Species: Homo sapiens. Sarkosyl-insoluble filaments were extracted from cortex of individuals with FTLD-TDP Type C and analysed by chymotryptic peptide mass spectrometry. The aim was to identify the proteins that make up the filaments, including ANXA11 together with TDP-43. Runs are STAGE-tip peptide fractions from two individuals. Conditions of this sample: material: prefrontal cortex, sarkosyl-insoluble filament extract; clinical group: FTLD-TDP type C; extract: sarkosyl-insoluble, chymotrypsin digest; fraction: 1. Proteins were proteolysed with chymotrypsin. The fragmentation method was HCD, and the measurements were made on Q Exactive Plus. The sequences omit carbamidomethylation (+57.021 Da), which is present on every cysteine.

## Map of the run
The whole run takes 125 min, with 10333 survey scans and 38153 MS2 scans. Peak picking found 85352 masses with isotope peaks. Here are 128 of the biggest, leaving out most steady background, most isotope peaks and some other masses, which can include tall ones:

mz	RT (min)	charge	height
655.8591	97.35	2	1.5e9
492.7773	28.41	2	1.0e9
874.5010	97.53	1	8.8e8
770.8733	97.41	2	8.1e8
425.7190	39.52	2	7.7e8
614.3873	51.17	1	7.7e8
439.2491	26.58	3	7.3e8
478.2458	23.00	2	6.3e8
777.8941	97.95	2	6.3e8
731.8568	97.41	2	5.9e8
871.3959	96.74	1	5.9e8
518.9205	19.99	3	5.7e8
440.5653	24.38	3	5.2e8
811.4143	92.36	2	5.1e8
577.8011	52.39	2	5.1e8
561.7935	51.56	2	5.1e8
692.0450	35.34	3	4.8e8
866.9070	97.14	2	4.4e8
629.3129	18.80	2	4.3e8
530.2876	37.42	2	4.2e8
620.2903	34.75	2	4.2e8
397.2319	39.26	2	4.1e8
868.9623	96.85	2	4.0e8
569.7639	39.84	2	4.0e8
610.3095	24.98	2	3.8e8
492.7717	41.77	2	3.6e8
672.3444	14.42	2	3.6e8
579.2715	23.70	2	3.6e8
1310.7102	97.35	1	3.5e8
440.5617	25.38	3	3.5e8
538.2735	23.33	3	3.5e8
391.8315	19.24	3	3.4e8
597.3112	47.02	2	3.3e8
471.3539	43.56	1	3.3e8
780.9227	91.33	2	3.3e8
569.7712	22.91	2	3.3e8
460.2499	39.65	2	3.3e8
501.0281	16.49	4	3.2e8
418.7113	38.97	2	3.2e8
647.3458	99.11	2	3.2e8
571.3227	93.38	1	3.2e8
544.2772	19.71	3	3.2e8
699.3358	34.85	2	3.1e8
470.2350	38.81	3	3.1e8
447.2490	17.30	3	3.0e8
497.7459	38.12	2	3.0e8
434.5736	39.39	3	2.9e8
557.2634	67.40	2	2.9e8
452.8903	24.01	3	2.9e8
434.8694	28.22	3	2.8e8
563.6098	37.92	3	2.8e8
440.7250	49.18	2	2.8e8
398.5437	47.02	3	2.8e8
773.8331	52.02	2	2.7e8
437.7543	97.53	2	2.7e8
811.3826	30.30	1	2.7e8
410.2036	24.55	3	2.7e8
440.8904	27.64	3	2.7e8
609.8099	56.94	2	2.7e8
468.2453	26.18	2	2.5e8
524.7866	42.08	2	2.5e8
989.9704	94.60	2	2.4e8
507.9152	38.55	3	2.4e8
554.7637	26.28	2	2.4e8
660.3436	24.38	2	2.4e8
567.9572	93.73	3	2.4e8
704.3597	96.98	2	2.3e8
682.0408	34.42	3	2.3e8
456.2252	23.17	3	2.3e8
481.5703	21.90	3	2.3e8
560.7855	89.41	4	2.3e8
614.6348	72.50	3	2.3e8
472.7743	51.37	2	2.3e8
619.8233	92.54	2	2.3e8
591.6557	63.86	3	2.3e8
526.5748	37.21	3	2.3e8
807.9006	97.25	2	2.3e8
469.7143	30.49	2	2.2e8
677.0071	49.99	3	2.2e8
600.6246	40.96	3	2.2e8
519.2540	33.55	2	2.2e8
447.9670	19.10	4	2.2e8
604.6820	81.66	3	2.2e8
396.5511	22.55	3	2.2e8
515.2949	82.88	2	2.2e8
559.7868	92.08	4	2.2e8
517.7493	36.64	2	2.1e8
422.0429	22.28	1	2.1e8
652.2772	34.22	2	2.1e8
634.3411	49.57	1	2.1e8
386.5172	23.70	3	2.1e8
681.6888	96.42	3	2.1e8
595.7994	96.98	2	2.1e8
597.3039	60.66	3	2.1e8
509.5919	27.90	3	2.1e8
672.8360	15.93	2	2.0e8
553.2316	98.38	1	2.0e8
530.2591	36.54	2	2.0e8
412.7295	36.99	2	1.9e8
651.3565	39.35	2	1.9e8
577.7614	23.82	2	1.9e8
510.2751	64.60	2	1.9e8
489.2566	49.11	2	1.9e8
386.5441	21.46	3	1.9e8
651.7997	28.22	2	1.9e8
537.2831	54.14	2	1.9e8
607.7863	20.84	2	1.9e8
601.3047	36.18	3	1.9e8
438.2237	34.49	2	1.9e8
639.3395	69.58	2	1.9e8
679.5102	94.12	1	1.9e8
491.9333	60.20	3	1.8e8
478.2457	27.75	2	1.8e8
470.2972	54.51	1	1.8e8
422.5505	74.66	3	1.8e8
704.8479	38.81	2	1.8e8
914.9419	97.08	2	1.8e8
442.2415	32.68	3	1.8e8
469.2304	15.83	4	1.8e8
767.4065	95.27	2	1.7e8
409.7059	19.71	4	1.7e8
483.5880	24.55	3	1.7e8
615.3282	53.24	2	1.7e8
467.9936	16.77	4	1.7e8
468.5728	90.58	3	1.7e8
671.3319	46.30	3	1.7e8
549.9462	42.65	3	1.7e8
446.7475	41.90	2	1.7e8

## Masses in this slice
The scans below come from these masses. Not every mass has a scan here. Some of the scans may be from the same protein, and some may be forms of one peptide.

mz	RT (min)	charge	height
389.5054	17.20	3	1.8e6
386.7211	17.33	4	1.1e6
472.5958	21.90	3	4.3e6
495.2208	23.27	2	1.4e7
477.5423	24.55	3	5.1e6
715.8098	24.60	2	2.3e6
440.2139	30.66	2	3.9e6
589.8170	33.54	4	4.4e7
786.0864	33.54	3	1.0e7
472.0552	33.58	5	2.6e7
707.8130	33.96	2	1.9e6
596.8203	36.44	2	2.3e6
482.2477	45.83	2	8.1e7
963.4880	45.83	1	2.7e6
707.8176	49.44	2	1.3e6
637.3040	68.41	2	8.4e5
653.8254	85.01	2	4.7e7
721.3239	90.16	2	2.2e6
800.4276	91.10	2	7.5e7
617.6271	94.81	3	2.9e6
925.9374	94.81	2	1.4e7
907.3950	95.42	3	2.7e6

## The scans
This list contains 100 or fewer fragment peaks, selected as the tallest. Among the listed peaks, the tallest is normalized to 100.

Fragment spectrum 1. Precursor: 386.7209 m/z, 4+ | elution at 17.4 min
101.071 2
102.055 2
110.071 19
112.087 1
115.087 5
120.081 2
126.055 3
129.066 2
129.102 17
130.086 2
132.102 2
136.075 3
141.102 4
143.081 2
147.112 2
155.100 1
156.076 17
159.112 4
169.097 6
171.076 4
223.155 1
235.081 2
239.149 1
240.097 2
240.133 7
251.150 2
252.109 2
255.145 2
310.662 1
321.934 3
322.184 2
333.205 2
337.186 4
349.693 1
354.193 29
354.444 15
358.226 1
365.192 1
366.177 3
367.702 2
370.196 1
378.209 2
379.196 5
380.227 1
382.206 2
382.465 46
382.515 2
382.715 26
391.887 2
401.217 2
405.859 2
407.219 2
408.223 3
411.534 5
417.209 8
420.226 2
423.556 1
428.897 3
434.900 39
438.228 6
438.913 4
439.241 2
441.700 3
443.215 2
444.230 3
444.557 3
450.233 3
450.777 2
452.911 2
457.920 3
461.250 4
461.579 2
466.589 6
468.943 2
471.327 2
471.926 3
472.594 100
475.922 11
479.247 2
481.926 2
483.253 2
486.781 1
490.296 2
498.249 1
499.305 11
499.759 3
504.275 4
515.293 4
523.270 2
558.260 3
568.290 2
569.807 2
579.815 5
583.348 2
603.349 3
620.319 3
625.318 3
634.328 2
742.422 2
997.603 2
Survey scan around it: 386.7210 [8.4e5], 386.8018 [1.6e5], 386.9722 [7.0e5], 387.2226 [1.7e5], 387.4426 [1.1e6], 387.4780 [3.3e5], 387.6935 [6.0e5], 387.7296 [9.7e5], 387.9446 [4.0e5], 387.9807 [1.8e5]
Matched peaks: 132.102 -> y1, 504.275 -> y4, 603.349 -> y5, 380.227 -> y6++, 486.781 -> y8++, 579.815 -> y10++, 438.913 -> y11+++, 472.594 -> y12+++, 515.293 -> b4, 742.422 -> y6-NH3, 382.465 -> prec-NH3++++, 102.055 -> imm(E), 112.087 -> imm(R-NH3), 382.715 -> prec-NH3++++ isotope
Peptide: KTREGNVRVSREL
Confidence: secure, 99%
Other candidates: nothing close
From: Guanine nucleotide-binding protein G(I)/G(S)/G(T) subunit beta-2 (GNB2, P62879) (or a close relative)

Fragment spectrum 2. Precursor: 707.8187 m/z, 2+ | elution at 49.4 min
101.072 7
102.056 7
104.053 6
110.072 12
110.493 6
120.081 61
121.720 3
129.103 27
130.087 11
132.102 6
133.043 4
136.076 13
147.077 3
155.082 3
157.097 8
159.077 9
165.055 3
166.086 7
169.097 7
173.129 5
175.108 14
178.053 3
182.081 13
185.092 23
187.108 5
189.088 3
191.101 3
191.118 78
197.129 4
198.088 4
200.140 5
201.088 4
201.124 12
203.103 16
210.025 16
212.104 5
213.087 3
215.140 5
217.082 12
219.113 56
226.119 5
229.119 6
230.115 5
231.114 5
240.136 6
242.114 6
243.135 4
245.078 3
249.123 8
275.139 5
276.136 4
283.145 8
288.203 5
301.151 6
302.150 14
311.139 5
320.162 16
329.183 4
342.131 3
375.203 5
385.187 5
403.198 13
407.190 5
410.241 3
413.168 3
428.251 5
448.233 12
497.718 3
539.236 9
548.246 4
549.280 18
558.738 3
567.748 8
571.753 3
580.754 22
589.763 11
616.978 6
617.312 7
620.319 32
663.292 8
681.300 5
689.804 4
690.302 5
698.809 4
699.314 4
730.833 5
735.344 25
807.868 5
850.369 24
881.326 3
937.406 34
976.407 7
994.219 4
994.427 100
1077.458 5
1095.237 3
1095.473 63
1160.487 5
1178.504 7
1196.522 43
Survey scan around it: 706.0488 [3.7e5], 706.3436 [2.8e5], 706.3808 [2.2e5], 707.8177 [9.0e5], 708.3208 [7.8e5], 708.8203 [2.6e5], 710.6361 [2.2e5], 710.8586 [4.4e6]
Matched peaks: 132.102 -> y1, 288.203 -> y2, 448.233 -> y3, 549.280 -> y4, 620.319 -> y5, 735.344 -> y6, 850.369 -> y7, 937.406 -> y8, 994.427 -> y9, 497.718 -> y9++, 1095.473 -> y10, 548.246 -> y10++, 1196.522 -> y11, 219.113 -> b2, 320.162 -> b3, 976.407 -> y9-H2O, 1077.458 -> y10-H2O, 539.236 -> y10-H2O++, 1178.504 -> y11-H2O, 589.763 -> y11-H2O++, 663.292 -> y12-H2O++, 302.150 -> b3-H2O, 403.198 -> b4-H2O, 191.118 -> a2, 698.809 -> prec-H2O++, 159.077 -> int TG, 175.108 -> int TT-CO, 185.092 -> int TT-H2O, 203.103 -> int TT, 231.114 -> int FT-H2O, 249.123 -> int FT, 407.190 -> int FTTG, 120.081 -> imm(F), 133.043 -> imm(C(cam)), 699.314 -> prec-H2O++ isotope
Peptide: AFTTGSDDATCRL
Confidence: secure, 99%
Other candidates: nothing close
From: Guanine nucleotide-binding protein G(I)/G(S)/G(T) subunit beta-2 (GNB2, P62879)

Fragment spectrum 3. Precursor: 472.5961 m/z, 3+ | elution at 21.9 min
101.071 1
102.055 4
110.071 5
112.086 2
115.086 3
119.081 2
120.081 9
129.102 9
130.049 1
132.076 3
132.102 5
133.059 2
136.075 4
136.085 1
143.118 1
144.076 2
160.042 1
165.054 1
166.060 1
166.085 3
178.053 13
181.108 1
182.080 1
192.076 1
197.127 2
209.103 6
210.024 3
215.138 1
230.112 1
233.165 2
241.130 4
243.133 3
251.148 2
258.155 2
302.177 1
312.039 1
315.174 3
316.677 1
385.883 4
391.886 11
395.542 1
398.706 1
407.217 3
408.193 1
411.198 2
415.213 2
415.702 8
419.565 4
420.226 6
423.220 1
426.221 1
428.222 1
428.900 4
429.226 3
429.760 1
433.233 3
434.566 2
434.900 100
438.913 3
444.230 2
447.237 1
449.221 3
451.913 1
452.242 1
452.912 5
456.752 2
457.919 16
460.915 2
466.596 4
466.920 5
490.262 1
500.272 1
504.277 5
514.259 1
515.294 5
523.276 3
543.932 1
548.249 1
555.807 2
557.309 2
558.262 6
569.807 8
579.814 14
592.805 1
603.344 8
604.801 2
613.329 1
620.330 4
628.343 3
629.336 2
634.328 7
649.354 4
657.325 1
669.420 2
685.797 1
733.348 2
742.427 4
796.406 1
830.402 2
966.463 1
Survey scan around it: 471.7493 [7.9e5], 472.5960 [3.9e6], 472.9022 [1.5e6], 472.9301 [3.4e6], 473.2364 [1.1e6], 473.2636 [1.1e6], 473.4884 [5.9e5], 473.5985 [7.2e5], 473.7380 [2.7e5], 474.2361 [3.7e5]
Against scan 1, the neutral mass is about 128.09 Da lighter. Recurring here: scan 1's y1, y4, y5, y10++ and y11+++.
Matched peaks: 132.102 -> y1, 504.277 -> y4, 603.344 -> y5, 302.177 -> y5++, 429.760 -> y7++, 515.294 -> y9++, 579.814 -> y10++, 438.913 -> y11+++, 258.155 -> b2, 558.262 -> b5, 657.325 -> b6, 407.217 -> b7++, 456.752 -> b8++, 500.272 -> b9++, 243.133 -> y2-H2O, 742.427 -> y6-NH3, 649.354 -> y11-NH3++, 241.130 -> b2-NH3, 796.406 -> b7-NH3, 398.706 -> b7-NH3++, 569.807 -> b10-NH3++, 634.328 -> b11-NH3++, 629.336 -> a6, 466.596 -> prec-H2O+++, 466.920 -> prec-NH3+++, 102.055 -> imm(E), 112.086 -> imm(R-NH3)
Peptide: TREGNVRVSREL
Confidence: secure, 99%
Other candidates: nothing close
From: Guanine nucleotide-binding protein G(I)/G(S)/G(T) subunit beta-2 (GNB2, P62879) (or a close relative)

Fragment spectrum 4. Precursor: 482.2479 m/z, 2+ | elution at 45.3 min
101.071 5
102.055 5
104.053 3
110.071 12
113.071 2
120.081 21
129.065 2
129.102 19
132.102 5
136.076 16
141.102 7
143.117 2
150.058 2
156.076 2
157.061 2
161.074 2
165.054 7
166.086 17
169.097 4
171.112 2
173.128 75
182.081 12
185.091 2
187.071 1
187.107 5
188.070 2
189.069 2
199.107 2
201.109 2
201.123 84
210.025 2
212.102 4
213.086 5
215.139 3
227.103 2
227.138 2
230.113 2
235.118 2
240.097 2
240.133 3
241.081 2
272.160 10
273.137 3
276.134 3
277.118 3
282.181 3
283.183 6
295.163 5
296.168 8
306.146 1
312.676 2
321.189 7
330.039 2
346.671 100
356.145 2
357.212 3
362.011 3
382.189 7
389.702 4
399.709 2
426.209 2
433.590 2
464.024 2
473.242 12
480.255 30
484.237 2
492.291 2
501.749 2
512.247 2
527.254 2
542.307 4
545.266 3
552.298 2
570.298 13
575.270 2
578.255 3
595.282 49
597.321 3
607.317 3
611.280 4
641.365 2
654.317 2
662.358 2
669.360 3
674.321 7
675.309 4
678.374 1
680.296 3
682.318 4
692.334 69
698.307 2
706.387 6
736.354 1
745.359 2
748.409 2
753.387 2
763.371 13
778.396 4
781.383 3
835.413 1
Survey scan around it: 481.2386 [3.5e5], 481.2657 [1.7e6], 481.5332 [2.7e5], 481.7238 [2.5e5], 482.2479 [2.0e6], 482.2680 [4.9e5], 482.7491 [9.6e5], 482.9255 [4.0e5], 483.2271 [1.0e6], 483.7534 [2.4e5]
Matched peaks: 166.086 -> y1, 480.255 -> y4, 595.282 -> y5, 692.334 -> y6, 346.671 -> y6++, 763.371 -> y7, 382.189 -> y7++, 201.123 -> b2, 272.160 -> b3, 484.237 -> b5, 399.709 -> b8++, 578.255 -> y5-NH3, 674.321 -> y6-H2O, 675.309 -> y6-NH3, 745.359 -> y7-H2O, 781.383 -> b8-NH3, 173.128 -> a2, 473.242 -> prec-H2O++, 141.102 -> int AP-CO, 169.097 -> int AP, 185.091 -> int PD-CO, 213.086 -> int PD, 282.181 -> int LAP, 426.209 -> int PDGR, 527.254 -> int PDGRT, 120.081 -> imm(F)
Peptide: SLAPDGRTF
Confidence: secure, 99%
Other candidates: nothing close
From: Guanine nucleotide-binding protein G(I)/G(S)/G(T) subunit beta-2 (GNB2, P62879)

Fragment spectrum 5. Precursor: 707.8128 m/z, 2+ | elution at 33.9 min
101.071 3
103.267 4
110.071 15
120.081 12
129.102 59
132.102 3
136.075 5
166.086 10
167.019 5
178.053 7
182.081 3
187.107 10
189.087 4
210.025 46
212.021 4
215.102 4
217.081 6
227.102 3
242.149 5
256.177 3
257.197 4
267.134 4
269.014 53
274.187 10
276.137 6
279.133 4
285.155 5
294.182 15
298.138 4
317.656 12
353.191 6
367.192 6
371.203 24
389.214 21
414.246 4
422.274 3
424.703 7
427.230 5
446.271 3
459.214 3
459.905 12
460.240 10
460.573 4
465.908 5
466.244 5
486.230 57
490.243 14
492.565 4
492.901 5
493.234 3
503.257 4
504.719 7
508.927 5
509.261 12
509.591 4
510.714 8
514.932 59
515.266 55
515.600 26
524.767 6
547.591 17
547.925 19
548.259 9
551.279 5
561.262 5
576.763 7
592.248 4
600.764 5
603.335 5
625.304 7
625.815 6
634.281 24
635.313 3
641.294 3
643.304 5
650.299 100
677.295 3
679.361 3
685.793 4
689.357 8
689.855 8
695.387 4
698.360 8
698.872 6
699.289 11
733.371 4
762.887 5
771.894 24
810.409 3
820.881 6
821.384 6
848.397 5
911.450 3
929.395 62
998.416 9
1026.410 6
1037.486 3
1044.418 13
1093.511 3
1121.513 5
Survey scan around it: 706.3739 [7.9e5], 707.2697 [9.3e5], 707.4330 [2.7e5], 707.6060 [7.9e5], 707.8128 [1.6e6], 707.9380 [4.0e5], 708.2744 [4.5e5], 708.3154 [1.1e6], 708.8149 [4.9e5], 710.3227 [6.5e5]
Matched peaks: 166.086 -> y1, 267.134 -> y2, 929.395 -> y7, 1044.418 -> y8, 600.764 -> y9++, 650.299 -> y10++, 215.102 -> b2, 371.203 -> b3, 486.230 -> b4, 1026.410 -> y8-H2O, 592.248 -> y9-NH3++, 641.294 -> y10-H2O++, 353.191 -> b3-H2O, 187.107 -> a2, 101.071 -> imm(Q), 120.081 -> imm(F)
Peptide: DVRDSMCRQTF
Confidence: secure, 98%
Other candidates: nothing close
From: Guanine nucleotide-binding protein G(I)/G(S)/G(T) subunit beta-2 (GNB2, P62879)

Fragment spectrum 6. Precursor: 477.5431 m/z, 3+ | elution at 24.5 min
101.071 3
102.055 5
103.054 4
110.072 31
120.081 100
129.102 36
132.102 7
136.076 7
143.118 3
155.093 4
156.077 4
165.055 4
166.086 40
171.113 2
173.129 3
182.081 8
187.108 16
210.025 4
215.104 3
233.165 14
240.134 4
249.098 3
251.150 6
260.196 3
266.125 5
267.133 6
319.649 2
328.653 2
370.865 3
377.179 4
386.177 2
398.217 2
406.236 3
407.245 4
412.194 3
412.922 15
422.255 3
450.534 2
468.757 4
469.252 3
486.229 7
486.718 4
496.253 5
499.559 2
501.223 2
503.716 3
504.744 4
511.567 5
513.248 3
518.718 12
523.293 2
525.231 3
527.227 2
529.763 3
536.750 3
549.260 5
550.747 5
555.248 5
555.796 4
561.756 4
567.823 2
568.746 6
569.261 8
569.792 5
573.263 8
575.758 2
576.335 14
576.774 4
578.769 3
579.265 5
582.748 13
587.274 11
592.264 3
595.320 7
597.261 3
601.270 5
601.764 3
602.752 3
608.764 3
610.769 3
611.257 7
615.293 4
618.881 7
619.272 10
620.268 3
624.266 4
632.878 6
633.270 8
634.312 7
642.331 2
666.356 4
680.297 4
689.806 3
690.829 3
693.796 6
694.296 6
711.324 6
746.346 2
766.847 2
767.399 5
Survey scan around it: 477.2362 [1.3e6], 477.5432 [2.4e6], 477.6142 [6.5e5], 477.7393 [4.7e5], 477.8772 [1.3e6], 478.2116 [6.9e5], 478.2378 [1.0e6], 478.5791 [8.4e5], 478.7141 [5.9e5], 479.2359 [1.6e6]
Against scan 5, the neutral mass is about 16.00 Da heavier. Recurring here: that scan's b2, b4, y1 and y2. Shifted by that mass, divided by the ion's charge: scan 5's y9++ to 608.764.
Matched peaks: 166.086 -> y1, 267.133 -> y2, 711.324 -> y5, 608.764 -> y9++, 215.104 -> b2, 486.229 -> b4, 573.263 -> b5, 518.718 -> b8++, 582.748 -> b9++, 633.270 -> b10++, 377.179 -> y3-H2O, 694.296 -> y5-NH3, 555.248 -> b5-H2O, 624.266 -> b10-H2O++, 187.108 -> a2, 101.071 -> imm(Q), 120.081 -> imm(F)
Peptide: DVRDSM(ox)CRQTF
Confidence: secure, 99%
Other candidates: nothing close
From: Guanine nucleotide-binding protein G(I)/G(S)/G(T) subunit beta-2 (GNB2, P62879)

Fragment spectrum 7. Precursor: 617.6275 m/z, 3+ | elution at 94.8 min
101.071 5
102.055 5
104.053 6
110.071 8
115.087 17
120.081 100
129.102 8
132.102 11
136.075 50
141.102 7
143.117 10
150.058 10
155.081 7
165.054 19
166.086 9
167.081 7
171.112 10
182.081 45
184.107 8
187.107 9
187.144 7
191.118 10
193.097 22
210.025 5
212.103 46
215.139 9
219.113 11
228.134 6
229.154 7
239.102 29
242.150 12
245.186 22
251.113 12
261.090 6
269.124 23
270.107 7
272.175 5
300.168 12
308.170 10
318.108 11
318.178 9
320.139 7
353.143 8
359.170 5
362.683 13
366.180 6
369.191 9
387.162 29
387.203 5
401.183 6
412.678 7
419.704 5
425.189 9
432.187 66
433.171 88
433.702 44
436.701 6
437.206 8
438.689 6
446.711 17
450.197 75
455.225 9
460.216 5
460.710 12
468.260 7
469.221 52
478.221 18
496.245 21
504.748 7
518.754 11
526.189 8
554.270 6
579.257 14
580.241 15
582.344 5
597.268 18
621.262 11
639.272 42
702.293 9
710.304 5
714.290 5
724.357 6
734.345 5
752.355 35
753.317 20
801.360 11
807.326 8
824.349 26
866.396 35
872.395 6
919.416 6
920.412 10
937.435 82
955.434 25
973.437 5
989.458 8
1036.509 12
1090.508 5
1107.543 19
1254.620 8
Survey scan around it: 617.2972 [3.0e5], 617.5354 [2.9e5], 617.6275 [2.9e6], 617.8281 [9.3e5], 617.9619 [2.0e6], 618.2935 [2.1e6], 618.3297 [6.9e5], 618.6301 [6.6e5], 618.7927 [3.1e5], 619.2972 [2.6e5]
Matched peaks: 182.081 -> y1, 239.102 -> y2, 353.143 -> y3, 450.197 -> y4, 597.268 -> y5, 171.112 -> b2, 308.170 -> b3, 219.113 -> b4++, 639.272 -> b6, 320.139 -> b6++, 752.355 -> b7, 866.396 -> b8, 433.702 -> b8++, 937.435 -> b9, 469.221 -> b9++, 1036.509 -> b10, 518.754 -> b10++, 1107.543 -> b11, 554.270 -> b11++, 1254.620 -> b12, 432.187 -> y4-H2O, 433.171 -> y4-NH3, 580.241 -> y5-NH3, 621.262 -> b6-H2O, 734.345 -> b7-H2O, 425.189 -> b8-NH3++, 919.416 -> b9-H2O, 920.412 -> b9-NH3, 460.216 -> b9-H2O++, 460.710 -> b9-NH3++, 1090.508 -> b11-NH3, 143.117 -> a2, 724.357 -> a7, 184.107 -> int PN-CO, 212.103 -> int PN, 228.134 -> int IN, 242.150 -> int AVA, 269.124 -> int PNG, 318.178 -> int VAF, 359.170 -> int FPN, 366.180 -> int AFF, 102.055 -> imm(E), 110.071 -> imm(H), 120.081 -> imm(F), 136.075 -> imm(Y)
Peptide: IGHESDINAVAFFPNGY
Confidence: secure, 99%
Other candidates: nothing close
From: Guanine nucleotide-binding protein G(I)/G(S)/G(T) subunit beta-2 (GNB2, P62879)

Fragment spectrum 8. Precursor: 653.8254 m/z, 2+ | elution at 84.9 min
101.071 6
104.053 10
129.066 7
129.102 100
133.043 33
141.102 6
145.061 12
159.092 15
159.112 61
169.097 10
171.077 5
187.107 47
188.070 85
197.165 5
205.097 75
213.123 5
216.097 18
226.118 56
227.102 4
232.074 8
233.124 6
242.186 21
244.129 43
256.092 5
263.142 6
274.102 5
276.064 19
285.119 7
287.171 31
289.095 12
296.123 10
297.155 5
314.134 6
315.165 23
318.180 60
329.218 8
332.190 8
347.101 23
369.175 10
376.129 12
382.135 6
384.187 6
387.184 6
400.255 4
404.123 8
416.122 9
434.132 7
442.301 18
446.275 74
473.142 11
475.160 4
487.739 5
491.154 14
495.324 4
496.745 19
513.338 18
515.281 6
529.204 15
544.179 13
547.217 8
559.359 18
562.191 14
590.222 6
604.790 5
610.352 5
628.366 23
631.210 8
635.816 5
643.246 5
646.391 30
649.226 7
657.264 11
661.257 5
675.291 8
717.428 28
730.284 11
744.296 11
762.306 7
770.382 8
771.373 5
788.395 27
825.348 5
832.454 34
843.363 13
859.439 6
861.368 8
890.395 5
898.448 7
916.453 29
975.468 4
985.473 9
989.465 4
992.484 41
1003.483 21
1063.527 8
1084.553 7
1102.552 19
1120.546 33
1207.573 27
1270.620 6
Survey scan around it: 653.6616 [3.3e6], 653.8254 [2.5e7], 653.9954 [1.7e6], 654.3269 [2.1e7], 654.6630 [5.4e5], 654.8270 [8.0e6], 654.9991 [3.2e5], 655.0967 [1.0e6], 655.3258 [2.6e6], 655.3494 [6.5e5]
Matched peaks: 205.097 -> y1, 318.180 -> y2, 446.275 -> y3, 559.359 -> y4, 646.391 -> y5, 717.428 -> y6, 832.454 -> y7, 992.484 -> y8, 496.745 -> y8++, 1063.527 -> y9, 1120.546 -> y10, 1207.573 -> y11, 187.107 -> b2, 244.129 -> b3, 315.165 -> b4, 590.222 -> b6, 661.257 -> b7, 861.368 -> b9, 989.465 -> b10, 1102.552 -> b11, 487.739 -> y8-H2O++, 169.097 -> b2-H2O, 226.118 -> b3-H2O, 297.155 -> b4-H2O, 643.246 -> b7-H2O, 730.284 -> b8-H2O, 843.363 -> b9-H2O, 159.112 -> a2, 287.171 -> a4, 101.071 -> int GA-CO, 129.066 -> int GA, 145.061 -> int SG, 216.097 -> int SGA, 232.074 -> int AC, 242.186 -> int IK, 256.092 -> int DAS-H2O, 274.102 -> int DAS, 276.064 -> int CD, 289.095 -> int GAC, 329.218 -> int SIK, 347.101 -> int ACD, 376.129 -> int SGAC, 387.184 -> int DASI, 400.255 -> int ASIK, 404.123 -> int GACD, 434.132 -> int CDAS, 442.301 -> int SIKL, 133.043 -> imm(C(cam)), 159.092 -> imm(W)
Peptide: VSGACDASIKLW
Confidence: secure, 99%
Other candidates: nothing close
From: Guanine nucleotide-binding protein G(I)/G(S)/G(T) subunit beta-2 (GNB2, P62879)

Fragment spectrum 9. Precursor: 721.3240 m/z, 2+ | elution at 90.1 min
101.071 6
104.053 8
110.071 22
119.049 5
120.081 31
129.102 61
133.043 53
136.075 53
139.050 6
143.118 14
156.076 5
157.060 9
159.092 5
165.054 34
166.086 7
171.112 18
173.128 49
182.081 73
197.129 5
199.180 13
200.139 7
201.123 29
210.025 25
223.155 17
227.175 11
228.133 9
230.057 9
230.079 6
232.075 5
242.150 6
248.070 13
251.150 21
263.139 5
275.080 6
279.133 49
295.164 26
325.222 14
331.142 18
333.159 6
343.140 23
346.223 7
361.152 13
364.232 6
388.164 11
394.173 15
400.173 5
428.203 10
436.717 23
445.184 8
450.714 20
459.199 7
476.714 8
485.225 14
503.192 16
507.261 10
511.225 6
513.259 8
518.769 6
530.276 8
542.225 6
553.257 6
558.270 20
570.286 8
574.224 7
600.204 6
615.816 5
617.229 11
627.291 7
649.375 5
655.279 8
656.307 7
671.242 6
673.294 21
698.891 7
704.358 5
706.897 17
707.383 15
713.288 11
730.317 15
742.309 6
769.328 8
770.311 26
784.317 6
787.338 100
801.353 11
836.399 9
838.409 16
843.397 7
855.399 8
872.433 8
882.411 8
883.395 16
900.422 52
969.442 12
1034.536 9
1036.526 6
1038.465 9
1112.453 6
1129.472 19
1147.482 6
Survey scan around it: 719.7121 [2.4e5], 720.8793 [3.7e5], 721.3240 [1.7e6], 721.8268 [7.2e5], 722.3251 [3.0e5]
Matched peaks: 182.081 -> y1, 295.164 -> y2, 542.225 -> y4, 171.112 -> b2, 331.142 -> b3, 388.164 -> b4, 445.184 -> b5, 558.270 -> b6, 673.294 -> b7, 787.338 -> b8, 900.422 -> b9, 1147.482 -> b11, 655.279 -> b7-H2O, 769.328 -> b8-H2O, 770.311 -> b8-NH3, 882.411 -> b9-H2O, 883.395 -> b9-NH3, 1129.472 -> b11-H2O, 143.118 -> a2, 530.276 -> a6, 872.433 -> a9, 228.133 -> int GGL, 275.080 -> int CGG, 343.140 -> int ICS-H2O, 361.152 -> int ICS, 503.192 -> int DNIC, 133.043 -> imm(C(cam)), 136.075 -> imm(Y)
Peptide: VACGGLDNICSIY
Confidence: secure, 99%
Other candidates: nothing close
From: Guanine nucleotide-binding protein G(I)/G(S)/G(T) subunit beta-2 (GNB2, P62879) (or a close relative)

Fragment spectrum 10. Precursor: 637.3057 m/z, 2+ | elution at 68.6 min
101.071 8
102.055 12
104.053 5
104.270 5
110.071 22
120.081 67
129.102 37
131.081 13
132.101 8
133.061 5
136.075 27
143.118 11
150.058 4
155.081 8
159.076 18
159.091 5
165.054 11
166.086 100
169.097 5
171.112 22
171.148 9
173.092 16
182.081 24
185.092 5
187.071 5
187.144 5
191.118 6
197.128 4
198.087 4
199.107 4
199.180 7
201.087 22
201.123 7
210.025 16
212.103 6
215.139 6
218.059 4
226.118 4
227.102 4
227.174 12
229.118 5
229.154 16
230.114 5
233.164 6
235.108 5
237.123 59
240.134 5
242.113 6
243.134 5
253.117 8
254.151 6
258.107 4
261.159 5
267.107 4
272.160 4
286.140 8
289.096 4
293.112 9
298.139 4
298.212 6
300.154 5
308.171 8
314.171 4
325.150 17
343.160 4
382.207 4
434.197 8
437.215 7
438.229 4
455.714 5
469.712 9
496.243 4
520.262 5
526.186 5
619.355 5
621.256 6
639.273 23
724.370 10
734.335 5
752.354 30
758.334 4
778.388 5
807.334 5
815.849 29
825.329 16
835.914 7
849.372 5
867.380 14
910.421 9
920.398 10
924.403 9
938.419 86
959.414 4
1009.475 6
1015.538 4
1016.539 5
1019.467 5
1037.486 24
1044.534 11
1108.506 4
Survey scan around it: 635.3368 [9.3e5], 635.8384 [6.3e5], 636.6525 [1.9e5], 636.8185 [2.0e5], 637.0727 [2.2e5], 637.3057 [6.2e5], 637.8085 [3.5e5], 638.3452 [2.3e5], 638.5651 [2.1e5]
Against scan 7, the neutral mass is about 577.26 Da lighter. Recurring here: that scan's b2, b3, b6 and b7.
Matched peaks: 166.086 -> y1, 237.123 -> y2, 171.112 -> b2, 308.171 -> b3, 437.215 -> b4, 639.273 -> b6, 752.354 -> b7, 867.380 -> b8, 434.197 -> b8++, 938.419 -> b9, 469.712 -> b9++, 1037.486 -> b10, 621.256 -> b6-H2O, 849.372 -> b8-H2O, 1019.467 -> b10-H2O, 143.118 -> a2, 910.421 -> a9, 159.076 -> int N(deam)A-CO, 187.071 -> int N(deam)A, 201.123 -> int DI-CO, 229.118 -> int DI, 267.107 -> int HE, 286.140 -> int N(deam)AV, 300.154 -> int IN(deam)A, 102.055 -> imm(E), 110.071 -> imm(H), 120.081 -> imm(F)
Peptide: IGHESDIN(deam)AVAF
Confidence: secure, 99%
Other candidates: nothing close
From: Guanine nucleotide-binding protein G(I)/G(S)/G(T) subunit beta-2 (GNB2, P62879)

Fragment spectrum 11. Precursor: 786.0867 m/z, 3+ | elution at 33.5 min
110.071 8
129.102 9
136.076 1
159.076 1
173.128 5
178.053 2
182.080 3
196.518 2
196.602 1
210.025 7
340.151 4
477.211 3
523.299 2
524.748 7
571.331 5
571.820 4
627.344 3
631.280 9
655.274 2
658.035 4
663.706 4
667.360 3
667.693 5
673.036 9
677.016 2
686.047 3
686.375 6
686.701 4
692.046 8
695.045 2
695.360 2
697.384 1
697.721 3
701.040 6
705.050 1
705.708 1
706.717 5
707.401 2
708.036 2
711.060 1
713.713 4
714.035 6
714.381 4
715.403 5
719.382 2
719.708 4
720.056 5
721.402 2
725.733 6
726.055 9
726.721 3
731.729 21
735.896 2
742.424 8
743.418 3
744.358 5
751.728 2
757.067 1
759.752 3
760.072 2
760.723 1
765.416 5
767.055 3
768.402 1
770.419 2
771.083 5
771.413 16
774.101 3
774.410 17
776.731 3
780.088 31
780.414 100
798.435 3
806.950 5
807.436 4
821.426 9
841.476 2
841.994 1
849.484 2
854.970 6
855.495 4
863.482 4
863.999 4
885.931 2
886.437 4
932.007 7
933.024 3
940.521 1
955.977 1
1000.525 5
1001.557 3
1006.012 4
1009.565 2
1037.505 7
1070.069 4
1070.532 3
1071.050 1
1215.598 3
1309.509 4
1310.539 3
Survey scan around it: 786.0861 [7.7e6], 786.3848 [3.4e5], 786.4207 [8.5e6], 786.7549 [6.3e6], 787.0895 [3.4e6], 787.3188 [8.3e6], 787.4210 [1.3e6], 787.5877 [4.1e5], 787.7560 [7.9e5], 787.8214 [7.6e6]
Matched peaks: 182.080 -> y1, 340.151 -> y3, 477.211 -> y4, 631.280 -> y6, 744.358 -> y7, 1215.598 -> y11, 735.896 -> y13++, 821.426 -> y15++, 885.931 -> y16++, 719.382 -> y19+++, 715.403 -> b6, 571.331 -> b10++, 742.424 -> b13++, 806.950 -> b14++, 863.482 -> b15++, 940.521 -> b17++, 1006.012 -> y18-NH3++, 1070.069 -> y19-NH3++, 798.435 -> b14-NH3++, 854.970 -> b15-NH3++, 932.007 -> b17-NH3++, 1000.525 -> b18-NH3++, 173.128 -> a2, 780.088 -> prec-H2O+++, 780.414 -> prec-NH3+++, 159.076 -> int TG, 110.071 -> imm(H), 136.076 -> imm(Y), 886.437 -> y16++ isotope
Peptide: SLKTREGNVRVSRELPGHTGY
Confidence: secure, 99%
Other candidates: nothing close
From: Guanine nucleotide-binding protein G(I)/G(S)/G(T) subunit beta-2 (GNB2, P62879)

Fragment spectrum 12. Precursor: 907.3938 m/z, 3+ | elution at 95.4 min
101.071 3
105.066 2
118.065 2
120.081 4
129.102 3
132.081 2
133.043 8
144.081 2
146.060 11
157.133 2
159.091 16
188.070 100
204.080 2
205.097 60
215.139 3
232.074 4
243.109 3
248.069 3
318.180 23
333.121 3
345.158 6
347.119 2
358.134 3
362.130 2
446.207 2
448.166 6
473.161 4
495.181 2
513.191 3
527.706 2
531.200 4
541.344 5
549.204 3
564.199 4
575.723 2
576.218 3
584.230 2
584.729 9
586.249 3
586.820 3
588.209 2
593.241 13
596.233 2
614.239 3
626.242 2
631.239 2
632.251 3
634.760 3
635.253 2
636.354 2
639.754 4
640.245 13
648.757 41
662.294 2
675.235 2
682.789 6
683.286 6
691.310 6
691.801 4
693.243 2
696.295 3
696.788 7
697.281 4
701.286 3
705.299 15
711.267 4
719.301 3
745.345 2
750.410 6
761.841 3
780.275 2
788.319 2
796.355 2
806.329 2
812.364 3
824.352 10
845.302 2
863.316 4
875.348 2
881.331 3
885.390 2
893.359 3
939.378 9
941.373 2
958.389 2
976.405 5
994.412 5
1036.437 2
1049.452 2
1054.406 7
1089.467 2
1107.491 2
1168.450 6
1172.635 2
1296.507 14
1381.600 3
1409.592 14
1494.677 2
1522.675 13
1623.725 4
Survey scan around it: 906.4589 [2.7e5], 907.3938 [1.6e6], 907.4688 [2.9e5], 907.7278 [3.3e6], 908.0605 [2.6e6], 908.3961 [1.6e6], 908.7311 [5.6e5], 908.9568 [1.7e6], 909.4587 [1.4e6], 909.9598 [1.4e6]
Matched peaks: 205.097 -> y1, 318.180 -> y2, 248.069 -> b2, 564.199 -> b4, 711.267 -> b5, 824.352 -> b6, 939.378 -> b7, 1054.406 -> b8, 527.706 -> b8++, 1168.450 -> b9, 584.729 -> b9++, 1296.507 -> b10, 648.757 -> b10++, 1409.592 -> b11, 705.299 -> b11++, 1522.675 -> b12, 761.841 -> b12++, 1623.725 -> b13, 812.364 -> b13++, 575.723 -> b9-H2O++, 576.218 -> b9-NH3++, 639.754 -> b10-H2O++, 640.245 -> b10-NH3++, 696.295 -> b11-H2O++, 696.788 -> b11-NH3++, 796.355 -> a6, 1381.600 -> a11, 1494.677 -> a12, 204.080 -> int CA-CO, 215.139 -> int IT, 232.074 -> int CA, 243.109 -> int NQ, 333.121 -> int TCA, 345.158 -> int CAL, 347.119 -> int SSGD, 358.134 -> int DNQ, 446.207 -> int TCAL, 473.161 -> int DDNQ, 101.071 -> imm(Q), 120.081 -> imm(F), 133.043 -> imm(C(cam)), 159.091 -> imm(W)
Peptide: SCCRFLDDNQIITSSGDTTCALW
Confidence: secure, 99%
Other candidates: nothing close
From: Guanine nucleotide-binding protein G(I)/G(S)/G(T) subunit beta-2 (GNB2, P62879)

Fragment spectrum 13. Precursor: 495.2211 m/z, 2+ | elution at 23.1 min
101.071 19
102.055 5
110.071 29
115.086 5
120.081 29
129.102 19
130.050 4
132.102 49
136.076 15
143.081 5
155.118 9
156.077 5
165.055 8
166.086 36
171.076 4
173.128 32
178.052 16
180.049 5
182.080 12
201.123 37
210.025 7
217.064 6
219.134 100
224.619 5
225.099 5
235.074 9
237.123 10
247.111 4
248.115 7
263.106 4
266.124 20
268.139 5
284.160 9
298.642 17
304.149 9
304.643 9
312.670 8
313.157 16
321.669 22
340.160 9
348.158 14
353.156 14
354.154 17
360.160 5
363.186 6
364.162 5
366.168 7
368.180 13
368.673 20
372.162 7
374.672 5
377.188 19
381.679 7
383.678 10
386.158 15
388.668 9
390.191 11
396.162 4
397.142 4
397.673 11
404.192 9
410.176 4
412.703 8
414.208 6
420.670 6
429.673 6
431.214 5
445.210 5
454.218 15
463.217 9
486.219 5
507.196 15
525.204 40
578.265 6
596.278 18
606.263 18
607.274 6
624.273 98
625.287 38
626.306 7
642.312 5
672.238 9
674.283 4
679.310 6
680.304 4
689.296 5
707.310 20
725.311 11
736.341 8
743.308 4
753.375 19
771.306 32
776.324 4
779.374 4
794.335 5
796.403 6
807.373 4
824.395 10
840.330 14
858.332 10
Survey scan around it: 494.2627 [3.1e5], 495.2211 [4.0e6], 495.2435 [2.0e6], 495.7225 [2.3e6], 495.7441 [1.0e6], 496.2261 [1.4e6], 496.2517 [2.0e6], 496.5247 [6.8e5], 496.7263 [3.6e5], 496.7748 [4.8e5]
Matched peaks: 132.102 -> y1, 219.134 -> y2, 366.168 -> y3, 266.124 -> b3, 353.156 -> b4, 410.176 -> b5, 525.204 -> b6, 263.106 -> b6++, 624.273 -> b7, 771.306 -> b8, 386.158 -> b8++, 858.332 -> b9, 429.673 -> b9++, 201.123 -> y2-H2O, 348.158 -> y3-H2O, 248.115 -> b3-H2O, 507.196 -> b6-H2O, 606.263 -> b7-H2O, 707.310 -> b8-CH4SO, 840.330 -> b9-H2O, 420.670 -> b9-H2O++, 101.071 -> a2, 596.278 -> a7, 743.308 -> a8, 486.219 -> prec-H2O++, 217.064 -> int M(ox)S-H2O, 225.099 -> int HS, 235.074 -> int M(ox)S, 247.111 -> int VM(ox), 110.071 -> imm(H)
Peptide: AGHSGDVM(ox)SL
Confidence: secure, 99%
Other candidates: nothing close
From: Guanine nucleotide-binding protein G(I)/G(S)/G(T) subunit beta-2 (GNB2, P62879)

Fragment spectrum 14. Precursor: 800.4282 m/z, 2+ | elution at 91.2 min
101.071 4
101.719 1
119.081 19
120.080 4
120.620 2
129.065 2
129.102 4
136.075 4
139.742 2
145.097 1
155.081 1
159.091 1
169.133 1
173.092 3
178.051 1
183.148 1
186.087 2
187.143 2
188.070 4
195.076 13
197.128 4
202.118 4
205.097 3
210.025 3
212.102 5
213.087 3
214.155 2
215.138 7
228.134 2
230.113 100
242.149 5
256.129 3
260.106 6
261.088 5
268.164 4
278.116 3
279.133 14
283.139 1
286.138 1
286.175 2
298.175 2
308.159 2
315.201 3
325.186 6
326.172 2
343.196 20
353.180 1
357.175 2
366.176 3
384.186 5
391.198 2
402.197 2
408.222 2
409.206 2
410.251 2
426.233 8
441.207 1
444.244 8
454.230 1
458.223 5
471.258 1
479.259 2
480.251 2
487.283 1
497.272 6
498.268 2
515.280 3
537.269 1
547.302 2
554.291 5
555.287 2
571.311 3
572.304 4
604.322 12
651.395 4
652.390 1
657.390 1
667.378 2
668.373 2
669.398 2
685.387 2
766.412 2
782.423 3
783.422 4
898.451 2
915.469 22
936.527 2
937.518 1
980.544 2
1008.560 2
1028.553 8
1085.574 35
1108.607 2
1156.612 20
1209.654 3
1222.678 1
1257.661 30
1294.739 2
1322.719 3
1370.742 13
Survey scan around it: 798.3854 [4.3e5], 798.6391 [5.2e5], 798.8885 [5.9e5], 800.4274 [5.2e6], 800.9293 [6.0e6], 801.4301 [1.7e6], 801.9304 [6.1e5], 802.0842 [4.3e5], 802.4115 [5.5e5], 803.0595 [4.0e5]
Matched peaks: 278.116 -> y2, 391.198 -> y3, 547.302 -> y4, 604.322 -> y5, 915.469 -> y8, 1028.553 -> y9, 1085.574 -> y10, 1156.612 -> y11, 1257.661 -> y12, 1370.742 -> y13, 230.113 -> b2, 343.196 -> b3, 444.244 -> b4, 515.280 -> b5, 572.304 -> b6, 685.387 -> b7, 1209.654 -> b12, 260.106 -> y2-H2O, 261.088 -> y2-NH3, 783.422 -> y7-NH3, 898.451 -> y8-NH3, 212.102 -> b2-H2O, 213.087 -> b2-NH3, 325.186 -> b3-H2O, 326.172 -> b3-NH3, 426.233 -> b4-H2O, 497.272 -> b5-H2O, 554.291 -> b6-H2O, 667.378 -> b7-H2O, 202.118 -> a2, 315.201 -> a3, 487.283 -> a5, 657.390 -> a7, 129.065 -> int AG, 145.097 -> int TA-CO, 155.081 -> int TA-H2O, 169.133 -> int PV-CO, 173.092 -> int TA, 187.143 -> int IT-CO, 197.128 -> int PV, 214.155 -> int QI-CO, 215.138 -> int IT, 242.149 -> int QI, 268.164 -> int ITA-H2O, 286.138 -> int GLD, 286.175 -> int ITA, 357.175 -> int AGLD, 410.251 -> int PVGR, 651.395 -> int PVGRIQ, 101.071 -> imm(Q)
Peptide: TQITAGLDPVGRIQM
Confidence: secure, 99%
Other candidates: nothing close
From: Guanine nucleotide-binding protein G(I)/G(S)/G(T) subunit beta-2 (GNB2, P62879)

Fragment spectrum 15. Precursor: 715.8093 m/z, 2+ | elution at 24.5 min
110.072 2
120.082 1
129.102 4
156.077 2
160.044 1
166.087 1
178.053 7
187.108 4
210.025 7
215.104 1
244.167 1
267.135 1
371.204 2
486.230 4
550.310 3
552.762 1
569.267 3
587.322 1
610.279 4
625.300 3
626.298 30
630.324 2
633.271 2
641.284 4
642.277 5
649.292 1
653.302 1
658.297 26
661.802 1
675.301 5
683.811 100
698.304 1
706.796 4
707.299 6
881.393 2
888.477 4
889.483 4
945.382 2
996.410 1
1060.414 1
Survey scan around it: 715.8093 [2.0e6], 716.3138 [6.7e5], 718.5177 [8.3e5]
The same neutral mass as scan 6, at another charge and at about the same time. Shared peaks include scan 6's b2, b4, b10++, y1 and y2.
Matched peaks: 166.087 -> y1, 267.135 -> y2, 945.382 -> y7, 1060.414 -> y8, 658.297 -> y10++, 215.104 -> b2, 371.204 -> b3, 486.230 -> b4, 633.271 -> b10++, 881.393 -> y7-CH4SO, 626.298 -> y10-CH4SO++, 649.292 -> y10-H2O++, 187.108 -> a2, 683.811 -> prec-CH4SO++, 706.796 -> prec-H2O++, 707.299 -> prec-NH3++, 120.082 -> imm(F)
Peptide: DVRDSM(ox)CRQTF
Confidence: secure, 99%
Other candidates: nothing close
From: Guanine nucleotide-binding protein G(I)/G(S)/G(T) subunit beta-2 (GNB2, P62879)

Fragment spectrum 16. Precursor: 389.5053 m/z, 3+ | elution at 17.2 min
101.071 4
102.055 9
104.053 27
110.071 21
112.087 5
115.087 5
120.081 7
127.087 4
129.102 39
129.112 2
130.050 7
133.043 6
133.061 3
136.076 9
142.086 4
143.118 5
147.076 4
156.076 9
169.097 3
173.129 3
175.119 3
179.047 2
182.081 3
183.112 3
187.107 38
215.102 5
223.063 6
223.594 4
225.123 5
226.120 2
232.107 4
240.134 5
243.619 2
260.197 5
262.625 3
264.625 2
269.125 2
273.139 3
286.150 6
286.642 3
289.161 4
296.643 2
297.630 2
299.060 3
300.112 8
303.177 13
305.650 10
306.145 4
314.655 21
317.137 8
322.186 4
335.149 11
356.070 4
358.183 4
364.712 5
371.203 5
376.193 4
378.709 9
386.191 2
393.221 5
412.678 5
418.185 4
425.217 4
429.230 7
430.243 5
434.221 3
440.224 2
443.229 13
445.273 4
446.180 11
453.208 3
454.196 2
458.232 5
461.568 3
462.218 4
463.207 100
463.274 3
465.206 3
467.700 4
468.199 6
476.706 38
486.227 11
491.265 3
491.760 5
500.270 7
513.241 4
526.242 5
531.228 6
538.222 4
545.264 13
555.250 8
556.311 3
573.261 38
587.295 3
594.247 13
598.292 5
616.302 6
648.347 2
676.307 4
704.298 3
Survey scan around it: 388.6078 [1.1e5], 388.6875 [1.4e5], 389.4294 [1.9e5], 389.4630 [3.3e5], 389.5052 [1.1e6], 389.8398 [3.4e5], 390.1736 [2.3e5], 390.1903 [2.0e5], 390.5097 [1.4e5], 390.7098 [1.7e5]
Relative to scan 5, this peptide measures about 248.12 Da lighter. Recurring here: scan 5's b2, b3 and b4. Shifted by that mass, divided by the ion's charge: that scan's y9++ to 476.706 (y7++ here), y10++ to 526.242 (y8++ here).
Matched peaks: 147.076 -> y1, 303.177 -> y2, 463.207 -> y3, 232.107 -> y3++, 594.247 -> y4, 297.630 -> y4++, 476.706 -> y7++, 526.242 -> y8++, 215.102 -> b2, 371.203 -> b3, 486.227 -> b4, 243.619 -> b4++, 573.261 -> b5, 704.298 -> b6, 130.050 -> y1-NH3, 286.150 -> y2-NH3, 446.180 -> y3-NH3, 223.594 -> y3-NH3++, 467.700 -> y7-H2O++, 468.199 -> y7-NH3++, 555.250 -> b5-H2O, 187.107 -> a2, 458.232 -> a4, 545.264 -> a5, 676.307 -> a6, 317.137 -> int CR, 101.071 -> imm(Q), 104.053 -> imm(M), 112.087 -> imm(R-NH3), 129.112 -> imm(R), 133.043 -> imm(C(cam))
Peptide: DVRDSMCRQ
Confidence: secure, 99%
Other candidates: nothing close
From: Guanine nucleotide-binding protein G(I)/G(S)/G(T) subunit beta-2 (GNB2, P62879)

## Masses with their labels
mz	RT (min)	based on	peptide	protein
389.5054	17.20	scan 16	DVRDSMCRQ	GNB2
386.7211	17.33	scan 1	KTREGNVRVSREL	GNB2 (or a close relative)
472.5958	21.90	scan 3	TREGNVRVSREL	GNB2 (or a close relative)
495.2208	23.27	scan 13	AGHSGDVM(ox)SL	GNB2
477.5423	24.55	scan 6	DVRDSM(ox)CRQTF	GNB2
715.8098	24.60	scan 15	DVRDSM(ox)CRQTF	GNB2
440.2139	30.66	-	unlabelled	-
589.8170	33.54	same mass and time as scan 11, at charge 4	SLKTREGNVRVSRELPGHTGY	GNB2
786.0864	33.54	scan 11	SLKTREGNVRVSRELPGHTGY	GNB2
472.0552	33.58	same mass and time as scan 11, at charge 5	SLKTREGNVRVSRELPGHTGY	GNB2
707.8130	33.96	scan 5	DVRDSMCRQTF	GNB2
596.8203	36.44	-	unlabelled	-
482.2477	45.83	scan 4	SLAPDGRTF	GNB2
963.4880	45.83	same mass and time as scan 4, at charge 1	SLAPDGRTF	GNB2
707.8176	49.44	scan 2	AFTTGSDDATCRL	GNB2
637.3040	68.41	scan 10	IGHESDIN(deam)AVAF	GNB2
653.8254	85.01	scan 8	VSGACDASIKLW	GNB2
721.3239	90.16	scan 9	VACGGLDNICSIY	GNB2 (or a close relative)
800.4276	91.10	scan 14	TQITAGLDPVGRIQM	GNB2
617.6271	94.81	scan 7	IGHESDINAVAFFPNGY	GNB2
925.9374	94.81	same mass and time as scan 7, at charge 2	IGHESDINAVAFFPNGY	GNB2
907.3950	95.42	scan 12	SCCRFLDDNQIITSSGDTTCALW	GNB2

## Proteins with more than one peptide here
- Scans 1, 2, 3, 4, 5, 6, 7, 8, 9, 10, 11, 12, 13, 14, 15 and 16: 14 peptides of Guanine nucleotide-binding protein G(I)/G(S)/G(T) subunit beta-2 (GNB2, P62879). These scans cover residues 31-45, 112-145, 147-169 and 181-252 of its 340 residues. 3 of the peptides could also come from a close relative.